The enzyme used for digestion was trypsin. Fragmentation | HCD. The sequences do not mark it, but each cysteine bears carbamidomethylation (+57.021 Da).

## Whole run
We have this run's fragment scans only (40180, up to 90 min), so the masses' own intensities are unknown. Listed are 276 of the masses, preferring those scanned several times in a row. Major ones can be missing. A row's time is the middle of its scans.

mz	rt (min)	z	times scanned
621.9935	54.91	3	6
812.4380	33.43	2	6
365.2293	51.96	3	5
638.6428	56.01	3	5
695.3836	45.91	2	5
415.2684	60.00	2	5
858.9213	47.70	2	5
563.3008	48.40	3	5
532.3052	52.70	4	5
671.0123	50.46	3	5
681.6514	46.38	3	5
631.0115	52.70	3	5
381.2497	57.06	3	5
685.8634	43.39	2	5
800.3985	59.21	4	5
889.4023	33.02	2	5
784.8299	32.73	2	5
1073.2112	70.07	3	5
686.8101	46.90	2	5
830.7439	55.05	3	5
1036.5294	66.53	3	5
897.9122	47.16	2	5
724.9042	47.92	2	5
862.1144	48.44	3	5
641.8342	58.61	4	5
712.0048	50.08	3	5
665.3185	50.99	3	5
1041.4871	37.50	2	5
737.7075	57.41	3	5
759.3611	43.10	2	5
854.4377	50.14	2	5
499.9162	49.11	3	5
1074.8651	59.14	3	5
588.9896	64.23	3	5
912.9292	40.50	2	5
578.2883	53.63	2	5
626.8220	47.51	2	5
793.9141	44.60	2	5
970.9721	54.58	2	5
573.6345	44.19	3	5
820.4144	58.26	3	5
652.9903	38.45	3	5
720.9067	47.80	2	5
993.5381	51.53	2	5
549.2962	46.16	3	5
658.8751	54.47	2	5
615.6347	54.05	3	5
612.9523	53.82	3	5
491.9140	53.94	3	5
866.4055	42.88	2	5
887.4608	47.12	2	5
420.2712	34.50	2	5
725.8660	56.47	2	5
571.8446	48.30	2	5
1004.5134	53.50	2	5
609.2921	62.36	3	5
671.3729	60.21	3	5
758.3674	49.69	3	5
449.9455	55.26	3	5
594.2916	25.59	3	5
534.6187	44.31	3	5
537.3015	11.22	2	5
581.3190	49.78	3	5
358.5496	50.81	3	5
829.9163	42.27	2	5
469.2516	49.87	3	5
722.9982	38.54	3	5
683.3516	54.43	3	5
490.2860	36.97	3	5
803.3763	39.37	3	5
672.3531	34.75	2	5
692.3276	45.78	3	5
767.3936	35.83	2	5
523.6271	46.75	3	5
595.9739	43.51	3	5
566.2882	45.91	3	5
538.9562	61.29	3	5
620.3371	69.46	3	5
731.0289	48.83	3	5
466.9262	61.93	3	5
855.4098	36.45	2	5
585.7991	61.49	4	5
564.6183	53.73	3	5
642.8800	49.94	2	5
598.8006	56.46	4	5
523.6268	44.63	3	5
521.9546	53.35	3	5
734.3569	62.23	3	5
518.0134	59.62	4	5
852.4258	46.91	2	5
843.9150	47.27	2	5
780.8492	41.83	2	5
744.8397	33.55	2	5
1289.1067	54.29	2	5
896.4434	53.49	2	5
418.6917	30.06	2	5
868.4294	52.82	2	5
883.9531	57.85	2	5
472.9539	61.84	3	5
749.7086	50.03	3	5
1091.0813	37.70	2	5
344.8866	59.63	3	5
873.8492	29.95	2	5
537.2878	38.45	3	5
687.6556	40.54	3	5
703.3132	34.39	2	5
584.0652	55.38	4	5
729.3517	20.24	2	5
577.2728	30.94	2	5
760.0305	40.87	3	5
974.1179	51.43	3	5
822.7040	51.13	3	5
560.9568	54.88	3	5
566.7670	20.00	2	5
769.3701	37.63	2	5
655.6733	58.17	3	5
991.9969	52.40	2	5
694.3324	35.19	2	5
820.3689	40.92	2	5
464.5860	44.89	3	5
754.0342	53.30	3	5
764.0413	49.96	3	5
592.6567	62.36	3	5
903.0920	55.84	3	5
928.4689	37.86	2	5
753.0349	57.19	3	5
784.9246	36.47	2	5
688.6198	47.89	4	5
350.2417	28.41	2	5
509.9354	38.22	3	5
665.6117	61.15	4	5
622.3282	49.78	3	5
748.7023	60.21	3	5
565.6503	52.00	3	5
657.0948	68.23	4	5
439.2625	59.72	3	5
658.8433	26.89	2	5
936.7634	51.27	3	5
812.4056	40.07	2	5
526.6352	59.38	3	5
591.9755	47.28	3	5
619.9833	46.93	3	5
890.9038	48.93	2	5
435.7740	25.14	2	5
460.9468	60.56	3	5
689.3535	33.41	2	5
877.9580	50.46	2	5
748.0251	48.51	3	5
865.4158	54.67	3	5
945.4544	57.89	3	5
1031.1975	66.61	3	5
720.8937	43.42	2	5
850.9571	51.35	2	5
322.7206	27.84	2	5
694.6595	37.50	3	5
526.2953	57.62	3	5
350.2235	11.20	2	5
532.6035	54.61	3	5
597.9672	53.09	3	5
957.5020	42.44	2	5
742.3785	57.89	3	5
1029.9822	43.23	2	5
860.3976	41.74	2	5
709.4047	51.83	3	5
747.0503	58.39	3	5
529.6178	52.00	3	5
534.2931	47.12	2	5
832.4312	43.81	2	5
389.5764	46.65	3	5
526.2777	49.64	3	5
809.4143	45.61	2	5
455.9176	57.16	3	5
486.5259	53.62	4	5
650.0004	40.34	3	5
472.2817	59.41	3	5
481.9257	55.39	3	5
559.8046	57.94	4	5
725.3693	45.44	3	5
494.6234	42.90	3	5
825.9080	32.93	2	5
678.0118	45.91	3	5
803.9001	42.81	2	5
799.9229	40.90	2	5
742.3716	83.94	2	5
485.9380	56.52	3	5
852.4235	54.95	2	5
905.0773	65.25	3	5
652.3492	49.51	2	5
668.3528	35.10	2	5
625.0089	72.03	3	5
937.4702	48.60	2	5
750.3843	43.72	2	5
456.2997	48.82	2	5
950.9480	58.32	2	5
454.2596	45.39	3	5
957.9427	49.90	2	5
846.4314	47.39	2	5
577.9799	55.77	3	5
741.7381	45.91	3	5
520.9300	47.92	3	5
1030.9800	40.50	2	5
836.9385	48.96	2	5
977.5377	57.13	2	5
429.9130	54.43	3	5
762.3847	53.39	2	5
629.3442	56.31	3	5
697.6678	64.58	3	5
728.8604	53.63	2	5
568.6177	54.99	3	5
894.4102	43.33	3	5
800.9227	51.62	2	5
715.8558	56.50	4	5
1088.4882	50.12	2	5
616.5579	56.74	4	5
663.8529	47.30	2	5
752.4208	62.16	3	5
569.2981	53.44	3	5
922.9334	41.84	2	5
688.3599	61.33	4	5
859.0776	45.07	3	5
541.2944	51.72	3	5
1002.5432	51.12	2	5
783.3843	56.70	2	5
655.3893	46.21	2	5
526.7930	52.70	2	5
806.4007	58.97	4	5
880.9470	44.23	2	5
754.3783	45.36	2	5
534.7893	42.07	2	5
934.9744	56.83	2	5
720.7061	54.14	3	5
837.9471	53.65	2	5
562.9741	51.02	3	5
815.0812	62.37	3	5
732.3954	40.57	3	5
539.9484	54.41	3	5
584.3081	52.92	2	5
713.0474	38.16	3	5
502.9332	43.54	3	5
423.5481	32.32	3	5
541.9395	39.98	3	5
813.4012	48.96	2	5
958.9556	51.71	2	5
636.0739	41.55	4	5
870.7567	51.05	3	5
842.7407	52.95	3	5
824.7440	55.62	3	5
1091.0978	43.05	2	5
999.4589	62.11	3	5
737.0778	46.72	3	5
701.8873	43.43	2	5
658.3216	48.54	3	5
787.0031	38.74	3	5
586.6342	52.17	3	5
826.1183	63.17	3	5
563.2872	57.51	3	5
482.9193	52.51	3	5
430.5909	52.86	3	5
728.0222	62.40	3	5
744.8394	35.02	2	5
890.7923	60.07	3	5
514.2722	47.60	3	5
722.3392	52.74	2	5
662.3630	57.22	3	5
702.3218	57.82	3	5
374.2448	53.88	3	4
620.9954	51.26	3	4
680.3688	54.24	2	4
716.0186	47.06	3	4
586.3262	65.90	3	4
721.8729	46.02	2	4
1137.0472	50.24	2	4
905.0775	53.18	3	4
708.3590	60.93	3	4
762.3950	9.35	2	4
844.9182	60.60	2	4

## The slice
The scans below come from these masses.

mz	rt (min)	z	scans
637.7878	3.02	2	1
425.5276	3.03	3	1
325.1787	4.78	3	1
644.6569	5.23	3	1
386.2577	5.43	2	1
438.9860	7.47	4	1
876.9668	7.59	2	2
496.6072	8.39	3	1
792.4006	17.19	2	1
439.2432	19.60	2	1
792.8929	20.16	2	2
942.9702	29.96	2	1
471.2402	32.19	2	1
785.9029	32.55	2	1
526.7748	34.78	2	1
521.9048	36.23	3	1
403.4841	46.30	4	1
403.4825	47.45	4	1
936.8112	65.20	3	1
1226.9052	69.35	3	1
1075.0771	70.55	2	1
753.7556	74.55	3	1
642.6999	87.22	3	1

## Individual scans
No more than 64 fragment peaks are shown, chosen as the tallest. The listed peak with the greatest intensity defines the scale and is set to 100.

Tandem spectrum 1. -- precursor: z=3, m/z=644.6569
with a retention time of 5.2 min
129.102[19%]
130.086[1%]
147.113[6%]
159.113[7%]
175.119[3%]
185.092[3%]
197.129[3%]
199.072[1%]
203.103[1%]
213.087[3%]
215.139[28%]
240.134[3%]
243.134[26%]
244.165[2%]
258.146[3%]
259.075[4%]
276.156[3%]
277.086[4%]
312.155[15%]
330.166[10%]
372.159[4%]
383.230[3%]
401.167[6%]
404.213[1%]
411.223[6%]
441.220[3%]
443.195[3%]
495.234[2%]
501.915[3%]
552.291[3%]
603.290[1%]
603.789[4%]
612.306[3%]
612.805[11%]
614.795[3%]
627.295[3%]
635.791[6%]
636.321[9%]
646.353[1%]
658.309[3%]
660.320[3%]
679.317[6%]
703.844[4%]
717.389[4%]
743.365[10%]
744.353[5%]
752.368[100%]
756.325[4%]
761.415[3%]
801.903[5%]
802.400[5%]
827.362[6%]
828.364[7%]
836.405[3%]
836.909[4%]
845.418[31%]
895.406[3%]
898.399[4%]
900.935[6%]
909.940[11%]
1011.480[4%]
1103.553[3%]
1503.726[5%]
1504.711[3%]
Identified fragments: 129.102 y(1)-H2O, 130.086 y(1)-NH3, 147.113 y(1), 185.092 internal-PS, 197.129 internal-VP, 215.139 a(2), 243.134 b(2), 258.146 y(2)-H2O, 276.156 y(2), 312.155 b(3)-H2O, 330.166 b(3), 401.167 internal-PSTD, 404.213 y(3), 411.223 b(4)-H2O, 552.291 y(9)++, 646.353 y(5), 658.309 internal-PSTDEK, 660.320 y(11)++, 703.844 y(12)++, 717.389 y(6), 743.365 y(13)-H2O++, 752.368 y(13)++, 801.903 y(14)++, 802.400 y(14)++ 13C, 836.405 y(15)-H2O++, 836.909 y(15)-NH3++, 845.418 y(15)++, 900.935 y(16)-H2O++, 909.940 y(16)++, 1503.726 y(13)
Candidates, best first:
- IESVPSTDEKEANKQEK [99%]

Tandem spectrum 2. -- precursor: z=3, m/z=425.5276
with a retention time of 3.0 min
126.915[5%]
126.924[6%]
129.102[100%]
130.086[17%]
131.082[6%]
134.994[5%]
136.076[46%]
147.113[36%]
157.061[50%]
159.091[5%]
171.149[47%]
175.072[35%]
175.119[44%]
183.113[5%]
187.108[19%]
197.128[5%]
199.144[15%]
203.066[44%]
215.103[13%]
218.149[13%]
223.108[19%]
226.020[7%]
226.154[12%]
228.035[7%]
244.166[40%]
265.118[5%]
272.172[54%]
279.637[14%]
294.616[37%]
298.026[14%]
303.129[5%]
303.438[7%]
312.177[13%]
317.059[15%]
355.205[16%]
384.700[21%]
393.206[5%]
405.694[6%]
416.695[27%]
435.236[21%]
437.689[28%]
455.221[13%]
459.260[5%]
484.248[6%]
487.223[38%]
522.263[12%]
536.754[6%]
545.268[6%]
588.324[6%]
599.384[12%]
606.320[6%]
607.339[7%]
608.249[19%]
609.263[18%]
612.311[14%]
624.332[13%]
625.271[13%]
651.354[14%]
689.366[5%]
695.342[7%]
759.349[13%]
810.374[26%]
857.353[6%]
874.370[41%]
Identified fragments: 129.102 y(1)-H2O, 130.086 y(1)-NH3, 147.113 y(1), 175.072 a(2), 203.066 b(2), 218.149 y(2), 355.205 y(3), 437.689 y(7)++, 455.221 y(8)-CH4SO++, 484.248 y(4), 487.223 y(8)++, 536.754 y(9)++, 612.311 y(5), 695.342 y(6)-CH4SO, 759.349 y(6), 810.374 y(7)-CH4SO, 857.353 y(7)-NH3, 874.370 y(7)
Candidates, best first:
- SDVVDM[Oxidation]QEHAK [99%]

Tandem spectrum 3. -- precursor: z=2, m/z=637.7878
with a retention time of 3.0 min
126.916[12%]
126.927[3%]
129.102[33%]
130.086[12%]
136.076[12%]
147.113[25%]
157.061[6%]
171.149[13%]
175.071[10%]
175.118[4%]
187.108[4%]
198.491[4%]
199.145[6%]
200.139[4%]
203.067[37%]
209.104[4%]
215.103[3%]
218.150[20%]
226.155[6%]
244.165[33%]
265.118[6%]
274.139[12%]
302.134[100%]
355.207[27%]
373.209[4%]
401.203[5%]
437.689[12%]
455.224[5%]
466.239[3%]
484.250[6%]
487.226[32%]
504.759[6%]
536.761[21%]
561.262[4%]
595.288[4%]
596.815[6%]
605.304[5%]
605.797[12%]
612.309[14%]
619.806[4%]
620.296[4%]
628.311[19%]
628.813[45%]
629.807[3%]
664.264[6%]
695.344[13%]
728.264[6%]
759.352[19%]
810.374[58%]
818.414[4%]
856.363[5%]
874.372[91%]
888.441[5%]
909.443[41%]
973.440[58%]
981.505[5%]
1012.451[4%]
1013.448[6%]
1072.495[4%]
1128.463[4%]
The same neutral mass as scan 2, in a different charge state and at about the same time. The peaks in common include scan 2's y(3), y(4), y(5), y(6), y(7), y(7)++, y(8)++ and y(9)++.
Identified fragments: 129.102 y(1)-H2O, 130.086 y(1)-NH3, 147.113 y(1), 171.149 internal-VV-CO, 175.071 a(2), 187.108 internal-DV-CO, 199.145 internal-VV, 200.139 y(2)-H2O, 203.067 b(2), 209.104 internal-HA, 215.103 internal-DV, 218.150 y(2), 274.139 a(3), 302.134 b(3), 355.207 y(3), 373.209 a(4), 401.203 b(4), 437.689 y(7)++, 455.224 y(8)-CH4SO++, 466.239 y(4)-H2O, 484.250 y(4), 487.226 y(8)++, 504.759 y(9)-CH4SO++, 536.761 y(9)++, 595.288 y(5)-NH3, 612.309 y(5), 695.344 y(6)-CH4SO, 759.352 y(6), 810.374 y(7)-CH4SO, 856.363 y(7)-H2O, 874.372 y(7), 909.443 y(8)-CH4SO, 973.440 y(8), 1128.463 b(10)
Candidates, best first:
- SDVVDM[Oxidation]QEHAK [99%]

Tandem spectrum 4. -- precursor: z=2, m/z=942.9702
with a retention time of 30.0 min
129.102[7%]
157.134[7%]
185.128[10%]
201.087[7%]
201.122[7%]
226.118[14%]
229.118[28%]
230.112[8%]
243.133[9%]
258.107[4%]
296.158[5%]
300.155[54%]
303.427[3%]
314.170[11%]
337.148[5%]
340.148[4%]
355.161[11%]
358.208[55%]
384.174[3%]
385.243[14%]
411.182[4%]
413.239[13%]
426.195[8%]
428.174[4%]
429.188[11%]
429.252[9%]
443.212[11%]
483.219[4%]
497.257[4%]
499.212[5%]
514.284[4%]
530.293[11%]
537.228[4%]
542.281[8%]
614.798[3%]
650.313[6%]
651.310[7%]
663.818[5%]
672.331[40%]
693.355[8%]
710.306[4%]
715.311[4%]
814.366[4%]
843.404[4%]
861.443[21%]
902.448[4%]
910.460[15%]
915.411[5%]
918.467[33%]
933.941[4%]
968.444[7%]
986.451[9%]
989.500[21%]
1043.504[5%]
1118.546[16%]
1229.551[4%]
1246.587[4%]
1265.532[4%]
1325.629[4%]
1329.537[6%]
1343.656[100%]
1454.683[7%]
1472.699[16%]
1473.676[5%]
Identified fragments: 129.102 y(1)-H2O, 157.134 internal-AI-CO, 185.128 internal-AI, 201.087 internal-EA, 201.122 a(2), 226.118 internal-PQ, 229.118 b(2), 230.112 internal-QE-CO, 243.133 internal-IE, 258.107 internal-QE, 296.158 internal-EAI-H2O, 300.155 b(3), 314.170 internal-EAI, 337.148 internal-EPQ-H2O, 355.161 internal-EPQ, 358.208 y(4), 385.243 a(4), 413.239 b(4), 426.195 internal-PQEA, 443.212 internal-EAIE, 483.219 internal-PQEAG, 514.284 a(5), 530.293 y(6), 542.281 b(5), 614.798 y(13)-H2O++, 663.818 y(14)-NH3++, 672.331 y(14)++, 693.355 y(7), 861.443 y(9), 918.467 y(10), 989.500 y(11), 1118.546 y(12), 1343.656 y(14), 1454.683 y(15)-H2O, 1472.699 y(15)
Candidates, best first:
- VEAIEPQEAGPAYTAPGGK [99%]

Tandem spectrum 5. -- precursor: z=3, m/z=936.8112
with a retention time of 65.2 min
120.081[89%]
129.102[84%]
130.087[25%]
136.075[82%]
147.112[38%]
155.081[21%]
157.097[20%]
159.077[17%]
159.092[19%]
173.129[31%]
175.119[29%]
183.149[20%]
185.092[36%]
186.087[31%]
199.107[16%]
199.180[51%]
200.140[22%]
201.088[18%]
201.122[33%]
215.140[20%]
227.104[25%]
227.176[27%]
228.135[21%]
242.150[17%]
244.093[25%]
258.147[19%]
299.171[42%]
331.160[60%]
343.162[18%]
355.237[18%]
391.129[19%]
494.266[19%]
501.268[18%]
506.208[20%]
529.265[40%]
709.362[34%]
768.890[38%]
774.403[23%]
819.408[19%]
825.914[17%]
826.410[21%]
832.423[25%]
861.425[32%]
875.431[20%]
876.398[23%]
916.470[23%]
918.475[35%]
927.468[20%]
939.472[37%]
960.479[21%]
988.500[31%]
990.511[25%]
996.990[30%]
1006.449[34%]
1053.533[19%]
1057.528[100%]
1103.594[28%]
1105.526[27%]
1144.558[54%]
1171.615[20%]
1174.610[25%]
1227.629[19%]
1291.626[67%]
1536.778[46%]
Identified fragments: 120.081 imm. F, 129.102 y(1)-H2O, 130.087 y(1)-NH3, 136.075 imm. Y, 147.112 y(1), 199.180 a(2), 227.176 b(2), 228.135 internal-GVA, 343.162 internal-DGVA, 355.237 b(3), 768.890 y(13)++, 825.914 y(14)++, 826.410 y(14)++ 13C, 861.425 y(15)++, 939.472 y(17)++, 988.500 b(9), 996.990 y(18)++, 1053.533 y(19)++, 1291.626 y(23)++, 1536.778 y(13)
Candidates, best first:
- IIQNSFIDGVANPCDAESIKNYIVK [90%]

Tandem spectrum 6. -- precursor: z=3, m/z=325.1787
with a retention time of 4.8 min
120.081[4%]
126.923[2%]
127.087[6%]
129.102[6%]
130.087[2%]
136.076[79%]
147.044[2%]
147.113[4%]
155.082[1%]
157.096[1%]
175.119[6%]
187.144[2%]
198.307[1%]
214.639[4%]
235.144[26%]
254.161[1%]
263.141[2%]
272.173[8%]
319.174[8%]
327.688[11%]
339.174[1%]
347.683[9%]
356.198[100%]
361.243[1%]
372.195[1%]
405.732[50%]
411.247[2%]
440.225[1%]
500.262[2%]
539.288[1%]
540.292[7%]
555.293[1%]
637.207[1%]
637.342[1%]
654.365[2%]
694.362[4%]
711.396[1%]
Identified fragments: 127.087 internal-GP-CO, 129.102 internal-VG-CO, 136.076 imm. Y, 155.082 internal-GP, 157.096 internal-VG, 175.119 y(1), 214.639 y(3)++, 235.144 a(2), 254.161 y(2)-H2O, 263.141 b(2), 272.173 y(2), 319.174 prec-H2O+++, 327.688 y(5)++, 347.683 y(6)-NH3++, 356.198 y(6)++, 405.732 y(7)++, 411.247 y(3)-NH3, 440.225 internal-GPER, 540.292 y(4)-NH3, 637.342 y(5)-NH3, 654.365 y(5), 694.362 y(6)-NH3, 711.396 y(6)
Candidates, best first:
- YVGPERPR [99%]

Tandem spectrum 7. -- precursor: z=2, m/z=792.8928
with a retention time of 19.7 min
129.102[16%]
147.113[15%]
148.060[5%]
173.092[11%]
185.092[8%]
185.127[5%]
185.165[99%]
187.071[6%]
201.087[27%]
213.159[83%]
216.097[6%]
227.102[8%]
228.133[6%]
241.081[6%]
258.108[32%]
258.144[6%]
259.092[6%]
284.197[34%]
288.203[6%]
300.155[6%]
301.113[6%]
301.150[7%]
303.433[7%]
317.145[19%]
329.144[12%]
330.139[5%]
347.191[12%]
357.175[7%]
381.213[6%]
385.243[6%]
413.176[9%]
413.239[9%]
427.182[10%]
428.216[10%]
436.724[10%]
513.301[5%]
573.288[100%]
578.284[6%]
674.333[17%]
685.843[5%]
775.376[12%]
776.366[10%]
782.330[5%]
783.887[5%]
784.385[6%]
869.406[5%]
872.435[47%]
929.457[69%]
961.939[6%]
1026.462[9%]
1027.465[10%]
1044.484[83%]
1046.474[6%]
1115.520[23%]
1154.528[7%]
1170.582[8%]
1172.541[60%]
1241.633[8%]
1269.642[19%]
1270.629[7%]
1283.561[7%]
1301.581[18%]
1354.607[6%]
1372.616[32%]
Identified fragments: 129.102 y(1)-H2O, 147.113 y(1), 173.092 internal-AE-CO, 185.127 internal-IA, 185.165 a(2), 187.071 internal-EG, 201.087 internal-AE, 213.159 b(2), 227.102 internal-PE, 258.108 internal-AEG, 258.144 y(2)-H2O, 284.197 b(3), 300.155 internal-PTT, 301.113 internal-GAN[Deamidated]G, 329.144 internal-AEGA, 347.191 y(3), 357.175 internal-GPTT, 385.243 a(4), 413.239 b(4), 427.182 internal-PEAE, 436.724 y(8)++, 573.288 y(5), 674.333 y(6), 775.376 y(7), 783.887 prec-H2O++, 784.385 prec-H2O++ 13C, 872.435 y(8), 929.457 y(9), 1027.465 y(10)-NH3, 1044.484 y(10), 1115.520 y(11), 1154.528 y(12)-H2O, 1172.541 y(12), 1301.581 y(13), 1354.607 y(14)-H2O, 1372.616 y(14)
Candidates, best first:
- VIAEGAN[Deamidated]GPTTPEAEK [99%]

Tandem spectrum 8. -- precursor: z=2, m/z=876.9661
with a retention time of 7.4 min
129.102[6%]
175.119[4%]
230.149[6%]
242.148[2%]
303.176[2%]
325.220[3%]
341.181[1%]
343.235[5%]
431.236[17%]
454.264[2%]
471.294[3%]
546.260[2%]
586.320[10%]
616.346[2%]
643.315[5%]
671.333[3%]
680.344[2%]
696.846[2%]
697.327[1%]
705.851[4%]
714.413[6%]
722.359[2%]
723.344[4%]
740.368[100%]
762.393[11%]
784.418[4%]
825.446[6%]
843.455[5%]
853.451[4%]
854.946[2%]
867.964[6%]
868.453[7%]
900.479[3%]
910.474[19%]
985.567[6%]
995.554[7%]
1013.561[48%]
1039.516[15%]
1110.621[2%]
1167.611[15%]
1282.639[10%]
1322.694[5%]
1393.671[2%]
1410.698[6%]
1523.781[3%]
Identified fragments: 175.119 y(1), 230.149 b(2), 242.148 internal-IQ, 303.176 y(2), 325.220 b(3)-H2O, 343.235 b(3), 431.236 y(3), 454.264 b(4)-NH3, 471.294 b(4), 546.260 y(4), 586.320 b(5), 643.315 y(5), 696.846 y(12)-H2O++, 705.851 y(12)++, 714.413 b(6), 722.359 y(6)-H2O, 723.344 y(6)-NH3, 740.368 y(6), 762.393 y(13)++, 825.446 b(7)-H2O, 843.455 b(7), 853.451 y(7), 867.964 prec-H2O++, 868.453 prec-NH3++, 900.479 b(8), 910.474 y(8), 985.567 a(9), 995.554 b(9)-H2O, 1013.561 b(9), 1039.516 y(9), 1110.621 b(10), 1167.611 y(10), 1282.639 y(11), 1322.694 b(12), 1393.671 y(12)-NH3, 1410.698 y(12), 1523.781 y(13)
Candidates, best first:
- TKIQDKEGIPPDQQR [99%]

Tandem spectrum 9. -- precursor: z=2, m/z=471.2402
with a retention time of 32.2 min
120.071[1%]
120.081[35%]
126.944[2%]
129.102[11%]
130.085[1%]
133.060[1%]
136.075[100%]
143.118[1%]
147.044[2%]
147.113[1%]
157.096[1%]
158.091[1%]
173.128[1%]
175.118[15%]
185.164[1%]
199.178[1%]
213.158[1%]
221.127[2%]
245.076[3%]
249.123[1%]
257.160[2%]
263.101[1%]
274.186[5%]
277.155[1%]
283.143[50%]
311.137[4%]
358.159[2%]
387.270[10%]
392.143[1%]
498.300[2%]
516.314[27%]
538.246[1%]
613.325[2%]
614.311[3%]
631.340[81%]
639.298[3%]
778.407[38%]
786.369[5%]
Identified fragments: 120.081 imm. F, 136.075 imm. Y, 158.091 y(1)-NH3, 175.118 y(1), 185.164 internal-IV-CO, 213.158 internal-IV, 245.076 internal-DE, 257.160 y(2)-NH3, 263.101 internal-FD, 274.186 y(2), 283.143 a(2), 311.137 b(2), 358.159 internal-DEI, 387.270 y(3), 392.143 internal-FDE, 498.300 y(4)-H2O, 516.314 y(4), 613.325 y(5)-H2O, 614.311 y(5)-NH3, 631.340 y(5), 778.407 y(6)
Candidates, best first:
- YFDEIVR [99%]

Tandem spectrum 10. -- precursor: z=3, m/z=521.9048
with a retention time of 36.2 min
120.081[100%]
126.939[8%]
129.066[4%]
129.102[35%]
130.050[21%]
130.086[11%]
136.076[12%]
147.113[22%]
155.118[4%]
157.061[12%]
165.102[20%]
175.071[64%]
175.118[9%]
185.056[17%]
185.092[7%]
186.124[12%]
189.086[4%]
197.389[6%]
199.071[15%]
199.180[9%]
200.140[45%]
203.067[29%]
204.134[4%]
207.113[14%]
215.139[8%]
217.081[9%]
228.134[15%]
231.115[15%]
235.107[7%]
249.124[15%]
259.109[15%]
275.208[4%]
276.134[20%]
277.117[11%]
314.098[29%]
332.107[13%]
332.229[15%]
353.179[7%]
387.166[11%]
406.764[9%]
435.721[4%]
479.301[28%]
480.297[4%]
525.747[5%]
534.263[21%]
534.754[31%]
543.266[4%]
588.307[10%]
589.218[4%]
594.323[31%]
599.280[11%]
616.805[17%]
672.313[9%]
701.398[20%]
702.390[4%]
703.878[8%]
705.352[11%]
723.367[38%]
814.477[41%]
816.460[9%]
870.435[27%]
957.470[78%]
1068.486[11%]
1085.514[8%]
Identified fragments: 120.081 imm. F, 129.102 y(1)-H2O, 130.086 y(1)-NH3, 147.113 y(1), 175.071 a(2), 185.056 b(2)-H2O, 186.124 internal-GK, 189.086 internal-SE-CO, 199.071 internal-SE-H2O, 203.067 b(2), 207.113 internal-SF-CO, 217.081 internal-SE, 235.107 internal-SF, 249.124 internal-EF-CO, 259.109 internal-EF-H2O, 275.208 y(2), 276.134 internal-FQ, 277.117 internal-EF, 314.098 b(3)-H2O, 332.107 b(3), 332.229 y(3), 353.179 y(6)-H2O++, 435.721 y(7)++, 479.301 y(4), 534.263 y(9)-H2O++, 534.754 y(9)-NH3++, 543.266 y(9)++, 589.218 b(5)-H2O, 594.323 y(5), 616.805 y(10)++, 672.313 y(11)-H2O++, 705.352 y(6)-H2O, 723.367 y(6), 870.435 y(7), 957.470 y(8), 1068.486 y(9)-NH3, 1085.514 y(9)
Candidates, best first:
- DSEFQSFEDFGKK [99%]

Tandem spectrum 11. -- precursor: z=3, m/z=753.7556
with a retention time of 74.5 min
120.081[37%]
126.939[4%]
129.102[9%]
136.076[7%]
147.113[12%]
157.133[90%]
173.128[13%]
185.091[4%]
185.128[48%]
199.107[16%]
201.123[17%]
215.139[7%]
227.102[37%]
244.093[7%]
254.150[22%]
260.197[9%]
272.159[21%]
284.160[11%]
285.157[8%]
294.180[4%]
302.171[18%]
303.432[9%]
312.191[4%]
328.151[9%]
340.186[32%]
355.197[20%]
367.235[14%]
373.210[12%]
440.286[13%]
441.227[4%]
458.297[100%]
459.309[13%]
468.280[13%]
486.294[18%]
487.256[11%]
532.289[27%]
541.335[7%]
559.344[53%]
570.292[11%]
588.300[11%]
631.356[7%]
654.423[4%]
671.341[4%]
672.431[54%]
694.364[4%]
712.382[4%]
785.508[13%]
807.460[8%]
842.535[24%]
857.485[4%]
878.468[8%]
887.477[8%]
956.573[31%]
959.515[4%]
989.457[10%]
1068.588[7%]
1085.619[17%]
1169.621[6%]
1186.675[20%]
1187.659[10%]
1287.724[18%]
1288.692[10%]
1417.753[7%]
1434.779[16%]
Identified fragments: 120.081 imm. F, 129.102 y(1)-H2O, 147.113 y(1), 157.133 a(2), 173.128 internal-IS-CO, 185.128 b(2), 199.107 internal-TP, 201.123 internal-IS, 215.139 internal-LT, 227.102 internal-PE, 244.093 internal-EN, 254.150 b(3)-H2O, 260.197 y(2), 272.159 b(3), 284.160 internal-SLT-H2O, 285.157 internal-NGL, 294.180 internal-LTP-H2O, 302.171 internal-SLT, 312.191 internal-LTP, 328.151 internal-TPE, 340.186 internal-PEI, 367.235 b(4)-H2O, 440.286 y(4)-H2O, 458.297 y(4), 468.280 b(5)-H2O, 486.294 b(5), 487.256 internal-PEIF, 541.335 y(5)-H2O, 559.344 y(5), 588.300 internal-PEIFT, 654.423 y(6)-H2O, 672.431 y(6), 694.364 b(7)-H2O, 712.382 b(7), 785.508 y(7), 807.460 b(8)-H2O, 842.535 y(8), 956.573 y(9), 1068.588 y(10)-NH3, 1085.619 y(10)
Candidates, best first:
- AISLTPEIFTVENGLLTPTLK isolated at M+2 [85%]

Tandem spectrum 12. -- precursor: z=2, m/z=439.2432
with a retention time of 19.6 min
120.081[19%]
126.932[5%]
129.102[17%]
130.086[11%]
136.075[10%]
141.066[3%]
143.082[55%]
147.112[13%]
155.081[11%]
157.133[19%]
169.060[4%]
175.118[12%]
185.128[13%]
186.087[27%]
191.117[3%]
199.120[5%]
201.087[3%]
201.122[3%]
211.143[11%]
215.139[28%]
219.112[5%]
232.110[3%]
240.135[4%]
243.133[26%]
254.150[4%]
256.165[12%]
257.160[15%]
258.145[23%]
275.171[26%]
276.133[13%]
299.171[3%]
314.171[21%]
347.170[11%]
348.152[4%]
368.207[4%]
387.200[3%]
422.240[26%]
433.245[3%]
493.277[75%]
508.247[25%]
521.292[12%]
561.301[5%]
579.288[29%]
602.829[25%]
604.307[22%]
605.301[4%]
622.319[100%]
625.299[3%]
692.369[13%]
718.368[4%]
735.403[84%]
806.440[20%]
Identified fragments: 120.081 imm. F, 129.102 y(1)-H2O, 130.086 y(1)-NH3, 143.082 b(2), 147.112 y(1), 157.133 internal-AL-CO, 185.128 internal-AL, 191.117 internal-AF-CO, 201.087 internal-EA, 215.139 internal-LE-CO, 219.112 internal-AF, 243.133 internal-LE, 256.165 b(3), 257.160 y(2)-H2O, 258.145 y(2)-NH3, 275.171 y(2), 276.133 internal-FQ, 314.171 internal-ALE, 347.170 internal-AFQ, 348.152 internal-EAF, 368.207 y(6)++, 422.240 y(3), 493.277 y(4), 604.307 y(5)-H2O, 622.319 y(5), 735.403 y(6), 806.440 y(7)
Candidates, best first:
- AALEAFQK [99%]

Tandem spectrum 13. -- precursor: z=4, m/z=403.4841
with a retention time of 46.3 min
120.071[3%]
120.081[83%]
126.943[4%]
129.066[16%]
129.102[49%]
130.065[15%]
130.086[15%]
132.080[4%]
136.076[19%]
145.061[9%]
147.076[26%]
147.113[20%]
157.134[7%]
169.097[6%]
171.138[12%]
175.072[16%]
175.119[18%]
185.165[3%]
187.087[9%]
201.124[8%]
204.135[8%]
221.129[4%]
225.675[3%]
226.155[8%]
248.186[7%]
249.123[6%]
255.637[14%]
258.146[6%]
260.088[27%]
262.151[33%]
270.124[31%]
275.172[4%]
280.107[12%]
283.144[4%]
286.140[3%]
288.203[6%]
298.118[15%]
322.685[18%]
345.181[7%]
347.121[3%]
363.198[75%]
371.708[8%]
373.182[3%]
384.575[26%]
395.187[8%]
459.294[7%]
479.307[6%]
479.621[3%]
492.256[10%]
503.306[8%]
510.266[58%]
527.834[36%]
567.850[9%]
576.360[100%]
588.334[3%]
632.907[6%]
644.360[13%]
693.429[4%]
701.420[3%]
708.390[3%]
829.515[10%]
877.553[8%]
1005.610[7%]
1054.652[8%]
Identified fragments: 129.102 y(1)-H2O, 130.086 y(1)-NH3, 147.076 a(2), 147.113 y(1), 175.072 b(2), 258.146 y(2)-NH3, 260.088 internal-SGD, 275.172 y(2), 286.140 internal-GDI, 347.121 b(4), 384.575 y(10)+++, 459.294 y(4), 479.307 y(8)++, 479.621 y(13)+++, 527.834 y(9)++, 567.850 y(10)-NH3++, 576.360 y(10)++, 588.334 y(5), 632.907 y(11)++, 693.429 internal-PPKKLE, 701.420 y(6), 829.515 y(7), 1054.652 y(9)
Candidates, best first:
- SSGDIPPKKLEALQK [99%]

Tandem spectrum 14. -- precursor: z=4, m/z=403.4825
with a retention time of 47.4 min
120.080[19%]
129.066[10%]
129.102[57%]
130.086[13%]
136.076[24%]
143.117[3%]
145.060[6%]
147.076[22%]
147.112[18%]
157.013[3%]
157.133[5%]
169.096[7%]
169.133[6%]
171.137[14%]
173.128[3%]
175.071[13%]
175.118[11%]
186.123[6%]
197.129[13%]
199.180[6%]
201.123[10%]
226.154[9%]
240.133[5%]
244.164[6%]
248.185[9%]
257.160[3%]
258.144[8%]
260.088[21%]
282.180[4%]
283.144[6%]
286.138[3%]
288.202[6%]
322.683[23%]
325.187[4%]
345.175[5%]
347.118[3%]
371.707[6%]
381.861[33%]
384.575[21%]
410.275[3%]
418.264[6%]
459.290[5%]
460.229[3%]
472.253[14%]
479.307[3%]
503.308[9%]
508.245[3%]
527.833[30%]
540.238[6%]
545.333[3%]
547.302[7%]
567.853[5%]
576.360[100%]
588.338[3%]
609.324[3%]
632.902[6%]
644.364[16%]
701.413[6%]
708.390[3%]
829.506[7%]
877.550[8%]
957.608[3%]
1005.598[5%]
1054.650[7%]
The same precursor as scan 13. The peaks in common include that scan's y(6), y(7), y(8)++, y(9), y(9)++, y(10)++, y(10)+++ and y(11)++.
Identified fragments: 129.102 y(1)-H2O, 130.086 y(1)-NH3, 147.076 a(2), 147.112 y(1), 175.071 b(2), 257.160 y(2)-H2O, 258.144 y(2)-NH3, 260.088 internal-SGD, 286.138 internal-GDI, 347.118 b(4), 384.575 y(10)+++, 459.290 y(4), 479.307 y(8)++, 527.833 y(9)++, 567.853 y(10)-NH3++, 576.360 y(10)++, 588.338 y(5), 632.902 y(11)++, 701.413 y(6), 829.506 y(7), 957.608 y(8), 1054.650 y(9)
Candidates, best first:
- SSGDIPPKKLEALQK [99%]

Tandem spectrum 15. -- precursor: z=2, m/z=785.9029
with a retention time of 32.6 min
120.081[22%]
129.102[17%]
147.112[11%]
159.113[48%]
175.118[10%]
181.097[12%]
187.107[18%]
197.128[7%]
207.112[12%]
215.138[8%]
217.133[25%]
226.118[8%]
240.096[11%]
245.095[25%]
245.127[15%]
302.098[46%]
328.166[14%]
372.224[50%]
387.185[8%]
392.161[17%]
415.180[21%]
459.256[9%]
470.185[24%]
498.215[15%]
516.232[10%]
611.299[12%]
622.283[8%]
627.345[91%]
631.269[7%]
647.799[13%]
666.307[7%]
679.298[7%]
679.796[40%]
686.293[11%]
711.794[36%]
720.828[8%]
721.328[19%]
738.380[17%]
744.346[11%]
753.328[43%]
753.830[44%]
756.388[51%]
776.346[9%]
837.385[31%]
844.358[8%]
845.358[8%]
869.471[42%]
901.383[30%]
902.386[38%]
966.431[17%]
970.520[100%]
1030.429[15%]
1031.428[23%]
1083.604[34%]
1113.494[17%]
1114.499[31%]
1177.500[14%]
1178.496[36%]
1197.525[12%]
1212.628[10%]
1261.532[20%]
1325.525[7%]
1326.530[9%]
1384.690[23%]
Identified fragments: 129.102 y(1)-H2O, 147.112 y(1), 159.113 a(2), 187.107 b(2), 226.118 internal-PGA, 302.098 internal-N[Deamidated]GE, 372.224 y(4), 415.180 internal-N[Deamidated]GEI, 459.256 y(5), 470.185 b(5)-H2O, 627.345 y(7), 738.380 y(8)-H2O, 756.388 y(8), 869.471 y(9), 970.520 y(10), 1083.604 y(11), 1384.690 y(14)
Candidates, best first:
- SVN[Deamidated]GEITIEPASPGAK [98%]

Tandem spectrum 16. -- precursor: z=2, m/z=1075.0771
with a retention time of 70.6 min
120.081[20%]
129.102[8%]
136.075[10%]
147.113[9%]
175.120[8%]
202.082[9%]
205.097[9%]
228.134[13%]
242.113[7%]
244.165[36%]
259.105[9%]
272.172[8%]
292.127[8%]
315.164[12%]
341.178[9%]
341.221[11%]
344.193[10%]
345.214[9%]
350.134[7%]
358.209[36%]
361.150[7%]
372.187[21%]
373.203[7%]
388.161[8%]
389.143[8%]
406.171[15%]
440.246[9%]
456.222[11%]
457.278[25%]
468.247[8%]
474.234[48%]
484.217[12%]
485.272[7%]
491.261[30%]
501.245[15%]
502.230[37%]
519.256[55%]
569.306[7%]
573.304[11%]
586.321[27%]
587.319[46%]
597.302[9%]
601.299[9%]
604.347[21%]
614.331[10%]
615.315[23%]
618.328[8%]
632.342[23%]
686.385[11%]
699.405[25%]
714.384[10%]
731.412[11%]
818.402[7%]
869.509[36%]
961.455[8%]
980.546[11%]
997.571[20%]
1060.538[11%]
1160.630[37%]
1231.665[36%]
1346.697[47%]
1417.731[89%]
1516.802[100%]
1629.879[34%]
Identified fragments: no assignments
Candidates, best first: no peptide assigned

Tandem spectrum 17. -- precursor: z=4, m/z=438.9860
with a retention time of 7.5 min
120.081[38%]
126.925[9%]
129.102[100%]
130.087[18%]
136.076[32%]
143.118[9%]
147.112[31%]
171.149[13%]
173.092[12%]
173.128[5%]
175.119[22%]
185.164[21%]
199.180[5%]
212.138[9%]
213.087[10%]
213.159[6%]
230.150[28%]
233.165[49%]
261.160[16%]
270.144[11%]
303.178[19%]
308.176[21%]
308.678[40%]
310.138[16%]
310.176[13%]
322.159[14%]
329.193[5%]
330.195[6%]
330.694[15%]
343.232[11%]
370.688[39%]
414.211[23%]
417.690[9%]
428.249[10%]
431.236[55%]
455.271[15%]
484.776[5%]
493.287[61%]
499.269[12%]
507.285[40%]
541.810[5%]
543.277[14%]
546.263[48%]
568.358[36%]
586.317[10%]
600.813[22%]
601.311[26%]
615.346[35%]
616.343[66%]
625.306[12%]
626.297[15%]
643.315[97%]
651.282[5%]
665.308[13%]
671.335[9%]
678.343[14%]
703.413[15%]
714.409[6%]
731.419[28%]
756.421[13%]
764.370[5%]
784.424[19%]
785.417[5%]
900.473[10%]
Same neutral mass as scan 8, at another charge and at about the same time. Recurring here: that scan's b(5), b(6), b(8), y(1), y(2), y(3), y(4) and y(5).
Identified fragments: 175.119 y(1), 212.138 b(2)-H2O, 230.150 b(2), 303.178 y(2), 310.138 internal-PPD, 322.159 y(5)++, 343.232 b(3), 370.688 y(6)++, 414.211 y(3)-NH3, 428.249 internal-KEGI, 431.236 y(3), 507.285 b(9)++, 546.263 y(4), 586.317 b(5), 625.306 y(5)-H2O, 626.297 y(5)-NH3, 643.315 y(5), 714.409 b(6), 900.473 b(8)
Candidates, best first:
- TKIQDKEGIPPDQQR [99%]

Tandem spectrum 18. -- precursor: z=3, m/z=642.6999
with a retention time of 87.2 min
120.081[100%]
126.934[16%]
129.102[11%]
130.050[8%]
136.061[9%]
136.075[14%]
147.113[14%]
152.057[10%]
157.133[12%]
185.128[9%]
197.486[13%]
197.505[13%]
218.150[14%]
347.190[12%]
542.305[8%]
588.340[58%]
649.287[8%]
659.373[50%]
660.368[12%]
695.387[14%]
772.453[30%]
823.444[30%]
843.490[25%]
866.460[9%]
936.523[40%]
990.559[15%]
Identified fragments: 120.081 imm. F, 129.102 y(1)-H2O, 147.113 y(1), 157.133 internal-AL-CO, 185.128 internal-AL, 218.150 y(2), 347.190 y(3), 588.340 y(6), 659.373 y(7), 695.387 b(7), 772.453 y(8), 823.444 b(8), 843.490 y(9), 936.523 b(9), 990.559 y(10)
Candidates, best first:
- VPAAGWLQIFALAGAIEAK [99%]

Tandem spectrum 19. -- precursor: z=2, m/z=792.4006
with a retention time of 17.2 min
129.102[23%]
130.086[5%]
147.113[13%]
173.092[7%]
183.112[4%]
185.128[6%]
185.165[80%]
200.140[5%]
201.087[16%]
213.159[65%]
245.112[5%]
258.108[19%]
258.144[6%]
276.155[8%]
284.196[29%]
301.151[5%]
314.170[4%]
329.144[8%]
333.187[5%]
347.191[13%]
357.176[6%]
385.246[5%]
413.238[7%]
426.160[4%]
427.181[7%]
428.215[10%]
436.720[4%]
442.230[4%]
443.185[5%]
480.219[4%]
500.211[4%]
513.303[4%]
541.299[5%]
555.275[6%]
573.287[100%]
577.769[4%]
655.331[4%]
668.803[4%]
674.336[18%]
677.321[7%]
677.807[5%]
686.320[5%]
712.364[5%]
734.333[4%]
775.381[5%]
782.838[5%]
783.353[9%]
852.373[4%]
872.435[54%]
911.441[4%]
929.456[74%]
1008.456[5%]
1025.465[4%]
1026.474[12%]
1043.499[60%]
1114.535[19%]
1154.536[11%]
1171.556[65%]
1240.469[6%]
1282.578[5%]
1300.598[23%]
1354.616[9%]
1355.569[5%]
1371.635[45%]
Compared with scan 7, the neutral mass is about 0.98 Da lighter. Shared peaks include scan 7's y(1), y(3), y(5), y(6), y(7), y(8), y(8)++ and y(9). Moved by the same mass: that scan's y(10) to 1043.499, y(11) to 1114.535, y(12) to 1171.556, y(13) to 1300.598, y(14) to 1371.635.
Identified fragments: 129.102 y(1)-H2O, 130.086 y(1)-NH3, 147.113 y(1), 173.092 internal-AE-CO, 185.128 internal-IA, 185.165 a(2), 201.087 internal-AE, 213.159 b(2), 258.108 internal-AEG, 258.144 y(2)-H2O, 276.155 y(2), 284.196 b(3), 314.170 internal-IAE, 329.144 internal-AEGA, 347.191 y(3), 357.176 internal-GPTT, 385.246 a(4), 413.238 b(4), 427.181 internal-PEAE, 436.720 y(8)++, 513.303 a(6), 541.299 b(6), 555.275 y(5)-H2O, 573.287 y(5), 577.769 y(12)-NH3++, 674.336 y(6), 677.321 y(14)-H2O++, 677.807 y(14)-NH3++, 686.320 y(14)++, 712.364 b(8), 775.381 y(7), 872.435 y(8), 911.441 y(9)-H2O, 929.456 y(9), 1026.474 y(10)-NH3, 1043.499 y(10), 1114.535 y(11), 1154.536 y(12)-NH3, 1171.556 y(12), 1282.578 y(13)-H2O, 1300.598 y(13), 1354.616 y(14)-NH3, 1371.635 y(14)
Candidates, best first:
- VIAEGANGPTTPEAEK [99%]

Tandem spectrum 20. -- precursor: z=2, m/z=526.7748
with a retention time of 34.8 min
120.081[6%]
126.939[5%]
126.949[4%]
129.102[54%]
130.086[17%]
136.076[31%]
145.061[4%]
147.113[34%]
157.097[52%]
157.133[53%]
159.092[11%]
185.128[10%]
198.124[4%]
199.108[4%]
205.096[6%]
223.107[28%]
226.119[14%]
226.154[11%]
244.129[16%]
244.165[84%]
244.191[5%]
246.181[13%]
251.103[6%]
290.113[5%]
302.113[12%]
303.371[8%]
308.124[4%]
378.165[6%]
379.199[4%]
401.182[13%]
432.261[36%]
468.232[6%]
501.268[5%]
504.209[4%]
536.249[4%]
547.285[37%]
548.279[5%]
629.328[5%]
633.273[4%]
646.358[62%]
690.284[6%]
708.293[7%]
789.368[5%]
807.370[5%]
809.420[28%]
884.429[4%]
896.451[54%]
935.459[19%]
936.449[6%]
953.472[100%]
Identified fragments: 129.102 a(2), 130.086 y(1)-NH3, 136.076 imm. Y, 145.061 internal-GS, 147.113 y(1), 157.097 b(2), 159.092 imm. W, 223.107 internal-SY-CO, 226.119 b(3)-H2O, 244.129 b(3), 246.181 y(2), 251.103 internal-SY, 290.113 internal-GSY-H2O, 302.113 internal-DW, 308.124 internal-GSY, 378.165 internal-YVD, 401.182 internal-VDW, 432.261 y(3), 468.232 y(8)-H2O++, 547.285 y(4), 629.328 y(5)-NH3, 646.358 y(5), 807.370 b(7), 809.420 y(6), 896.451 y(7), 935.459 y(8)-H2O, 936.449 y(8)-NH3, 953.472 y(8)
Candidates, best first:
- VGSYVDWVK [99%]

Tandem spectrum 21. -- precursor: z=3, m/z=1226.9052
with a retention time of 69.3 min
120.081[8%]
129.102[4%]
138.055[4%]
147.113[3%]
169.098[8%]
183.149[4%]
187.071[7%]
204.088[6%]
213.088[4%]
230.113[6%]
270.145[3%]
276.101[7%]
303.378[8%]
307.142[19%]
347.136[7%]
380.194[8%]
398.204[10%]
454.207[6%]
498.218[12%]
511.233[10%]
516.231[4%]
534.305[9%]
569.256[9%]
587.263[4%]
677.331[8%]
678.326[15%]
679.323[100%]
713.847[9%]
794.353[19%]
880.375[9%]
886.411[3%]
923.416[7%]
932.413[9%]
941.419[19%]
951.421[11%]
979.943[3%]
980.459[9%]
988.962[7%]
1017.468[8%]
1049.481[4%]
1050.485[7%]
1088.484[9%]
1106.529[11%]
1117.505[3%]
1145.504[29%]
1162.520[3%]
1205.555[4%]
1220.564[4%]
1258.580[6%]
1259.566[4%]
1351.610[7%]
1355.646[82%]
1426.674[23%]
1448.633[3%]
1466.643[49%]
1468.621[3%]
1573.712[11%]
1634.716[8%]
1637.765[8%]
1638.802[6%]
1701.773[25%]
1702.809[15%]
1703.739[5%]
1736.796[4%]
Identified fragments: 120.081 imm. F, 129.102 y(1)-H2O, 147.113 y(1), 169.098 internal-PA, 187.071 b(2), 213.088 internal-DP, 230.113 internal-TQ, 270.145 internal-PAT, 276.101 internal-GAM[Oxidation], 307.142 y(2), 347.136 internal-GAM[Oxidation]A, 398.204 internal-PATQ, 454.207 y(3), 498.218 b(5)-H2O, 511.233 y(4), 516.231 b(5), 569.256 b(6)-H2O, 587.263 b(6), 677.331 internal-PLGFFD, 678.326 y(12)++, 679.323 y(6), 713.847 y(13)++, 794.353 y(7), 886.411 b(10), 923.416 y(8)-H2O, 932.413 b(20)++, 941.419 y(8), 979.943 b(21)-H2O++, 980.459 b(21)-NH3++, 988.962 b(21)++, 1017.468 b(22)++, 1049.481 y(20)-NH3++, 1088.484 y(9), 1106.529 y(21)++, 1117.505 b(13), 1145.504 y(10), 1220.564 prec-H2O+++, 1258.580 y(11), 1351.610 b(15), 1355.646 y(12), 1426.674 y(13), 1448.633 b(16)-H2O, 1466.643 b(16), 1573.712 y(14), 1634.716 b(18), 1637.765 y(16)-CH4SO, 1701.773 y(16)
Candidates, best first:
- GEETVAGKGGGSSSFDPATQIGAM[Oxidation]APLGFFDPAGFCK isolated at M+1 [99%]

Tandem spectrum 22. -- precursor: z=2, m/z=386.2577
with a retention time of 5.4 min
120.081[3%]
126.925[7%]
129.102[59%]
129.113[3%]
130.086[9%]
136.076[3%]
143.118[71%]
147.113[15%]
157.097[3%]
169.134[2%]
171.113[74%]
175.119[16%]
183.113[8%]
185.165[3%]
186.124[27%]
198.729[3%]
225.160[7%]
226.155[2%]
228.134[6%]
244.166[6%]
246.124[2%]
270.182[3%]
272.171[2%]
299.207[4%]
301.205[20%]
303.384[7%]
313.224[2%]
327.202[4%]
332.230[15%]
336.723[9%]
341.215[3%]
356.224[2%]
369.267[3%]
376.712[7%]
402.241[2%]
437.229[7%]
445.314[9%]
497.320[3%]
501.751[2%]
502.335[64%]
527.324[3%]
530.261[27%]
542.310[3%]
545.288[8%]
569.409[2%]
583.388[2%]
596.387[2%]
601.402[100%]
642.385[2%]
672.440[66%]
Identified fragments: 129.102 y(1)-H2O, 130.086 y(1)-NH3, 143.118 a(2), 147.113 y(1), 157.097 internal-VG, 171.113 b(2), 186.124 internal-GK, 228.134 internal-AVG, 270.182 b(3), 299.207 a(4), 301.205 y(6)++, 327.202 b(4), 332.230 y(3), 336.723 y(7)++, 341.215 internal-AVGI, 445.314 y(4), 502.335 y(5), 601.402 y(6), 672.440 y(7)
Candidates, best first:
- VAVGIGKK [99%]

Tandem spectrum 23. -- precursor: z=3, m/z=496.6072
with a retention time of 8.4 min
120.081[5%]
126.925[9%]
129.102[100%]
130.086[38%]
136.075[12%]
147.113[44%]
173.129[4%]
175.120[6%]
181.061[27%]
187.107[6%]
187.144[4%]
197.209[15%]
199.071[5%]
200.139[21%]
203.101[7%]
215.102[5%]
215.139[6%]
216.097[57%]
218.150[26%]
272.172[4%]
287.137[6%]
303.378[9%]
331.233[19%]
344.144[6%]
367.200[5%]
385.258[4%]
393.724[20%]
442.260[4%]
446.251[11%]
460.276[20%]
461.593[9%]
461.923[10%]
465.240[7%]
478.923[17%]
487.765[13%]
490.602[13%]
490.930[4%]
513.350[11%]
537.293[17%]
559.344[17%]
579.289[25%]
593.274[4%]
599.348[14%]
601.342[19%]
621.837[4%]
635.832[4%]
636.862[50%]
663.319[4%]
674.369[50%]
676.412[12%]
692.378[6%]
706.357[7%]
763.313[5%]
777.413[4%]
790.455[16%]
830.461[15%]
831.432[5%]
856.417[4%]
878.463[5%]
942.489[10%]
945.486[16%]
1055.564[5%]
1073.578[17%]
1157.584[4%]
Identified fragments: 129.102 y(1)-H2O, 130.086 y(1)-NH3, 147.113 y(1), 187.107 internal-VD-CO, 199.071 b(2)-NH3, 200.139 y(2)-H2O, 215.102 internal-VD, 216.097 b(2), 218.150 y(2), 287.137 b(3), 331.233 y(3), 344.144 internal-DVE, 442.260 y(4)-H2O, 460.276 y(4), 465.240 b(9)++, 490.602 prec-H2O+++, 490.930 prec-NH3+++, 537.293 y(10)++, 559.344 y(5), 579.289 b(11)++, 601.342 y(11)++, 635.832 b(12)++, 636.862 y(12)++, 674.369 y(6), 692.378 y(13)-NH3++, 830.461 y(8), 945.486 y(9), 1055.564 y(10)-H2O, 1073.578 y(10), 1157.584 b(11)
Candidates, best first:
- SQAKKDGVDVEIAK [99%]

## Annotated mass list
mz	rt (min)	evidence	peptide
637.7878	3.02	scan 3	SDVVDM[Oxidation]QEHAK
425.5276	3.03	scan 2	SDVVDM[Oxidation]QEHAK
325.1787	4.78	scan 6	YVGPERPR
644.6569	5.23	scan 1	IESVPSTDEKEANKQEK
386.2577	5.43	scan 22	VAVGIGKK
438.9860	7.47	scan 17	TKIQDKEGIPPDQQR
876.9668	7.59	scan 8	TKIQDKEGIPPDQQR
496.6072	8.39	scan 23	SQAKKDGVDVEIAK
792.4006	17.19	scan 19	VIAEGANGPTTPEAEK
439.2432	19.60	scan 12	AALEAFQK
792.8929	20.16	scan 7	VIAEGAN[Deamidated]GPTTPEAEK
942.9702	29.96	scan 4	VEAIEPQEAGPAYTAPGGK
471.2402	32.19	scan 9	YFDEIVR
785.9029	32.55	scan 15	SVN[Deamidated]GEITIEPASPGAK
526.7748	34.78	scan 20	VGSYVDWVK
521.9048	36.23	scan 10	DSEFQSFEDFGKK
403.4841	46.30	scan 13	SSGDIPPKKLEALQK
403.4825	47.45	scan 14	SSGDIPPKKLEALQK
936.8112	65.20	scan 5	IIQNSFIDGVANPCDAESIKNYIVK
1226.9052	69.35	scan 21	GEETVAGKGGGSSSFDPATQIGAM[Oxidation]APLGFFDPAGFCK isolated at M+1
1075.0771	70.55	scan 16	unknown
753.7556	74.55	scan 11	AISLTPEIFTVENGLLTPTLK isolated at M+2
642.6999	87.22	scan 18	VPAAGWLQIFALAGAIEAK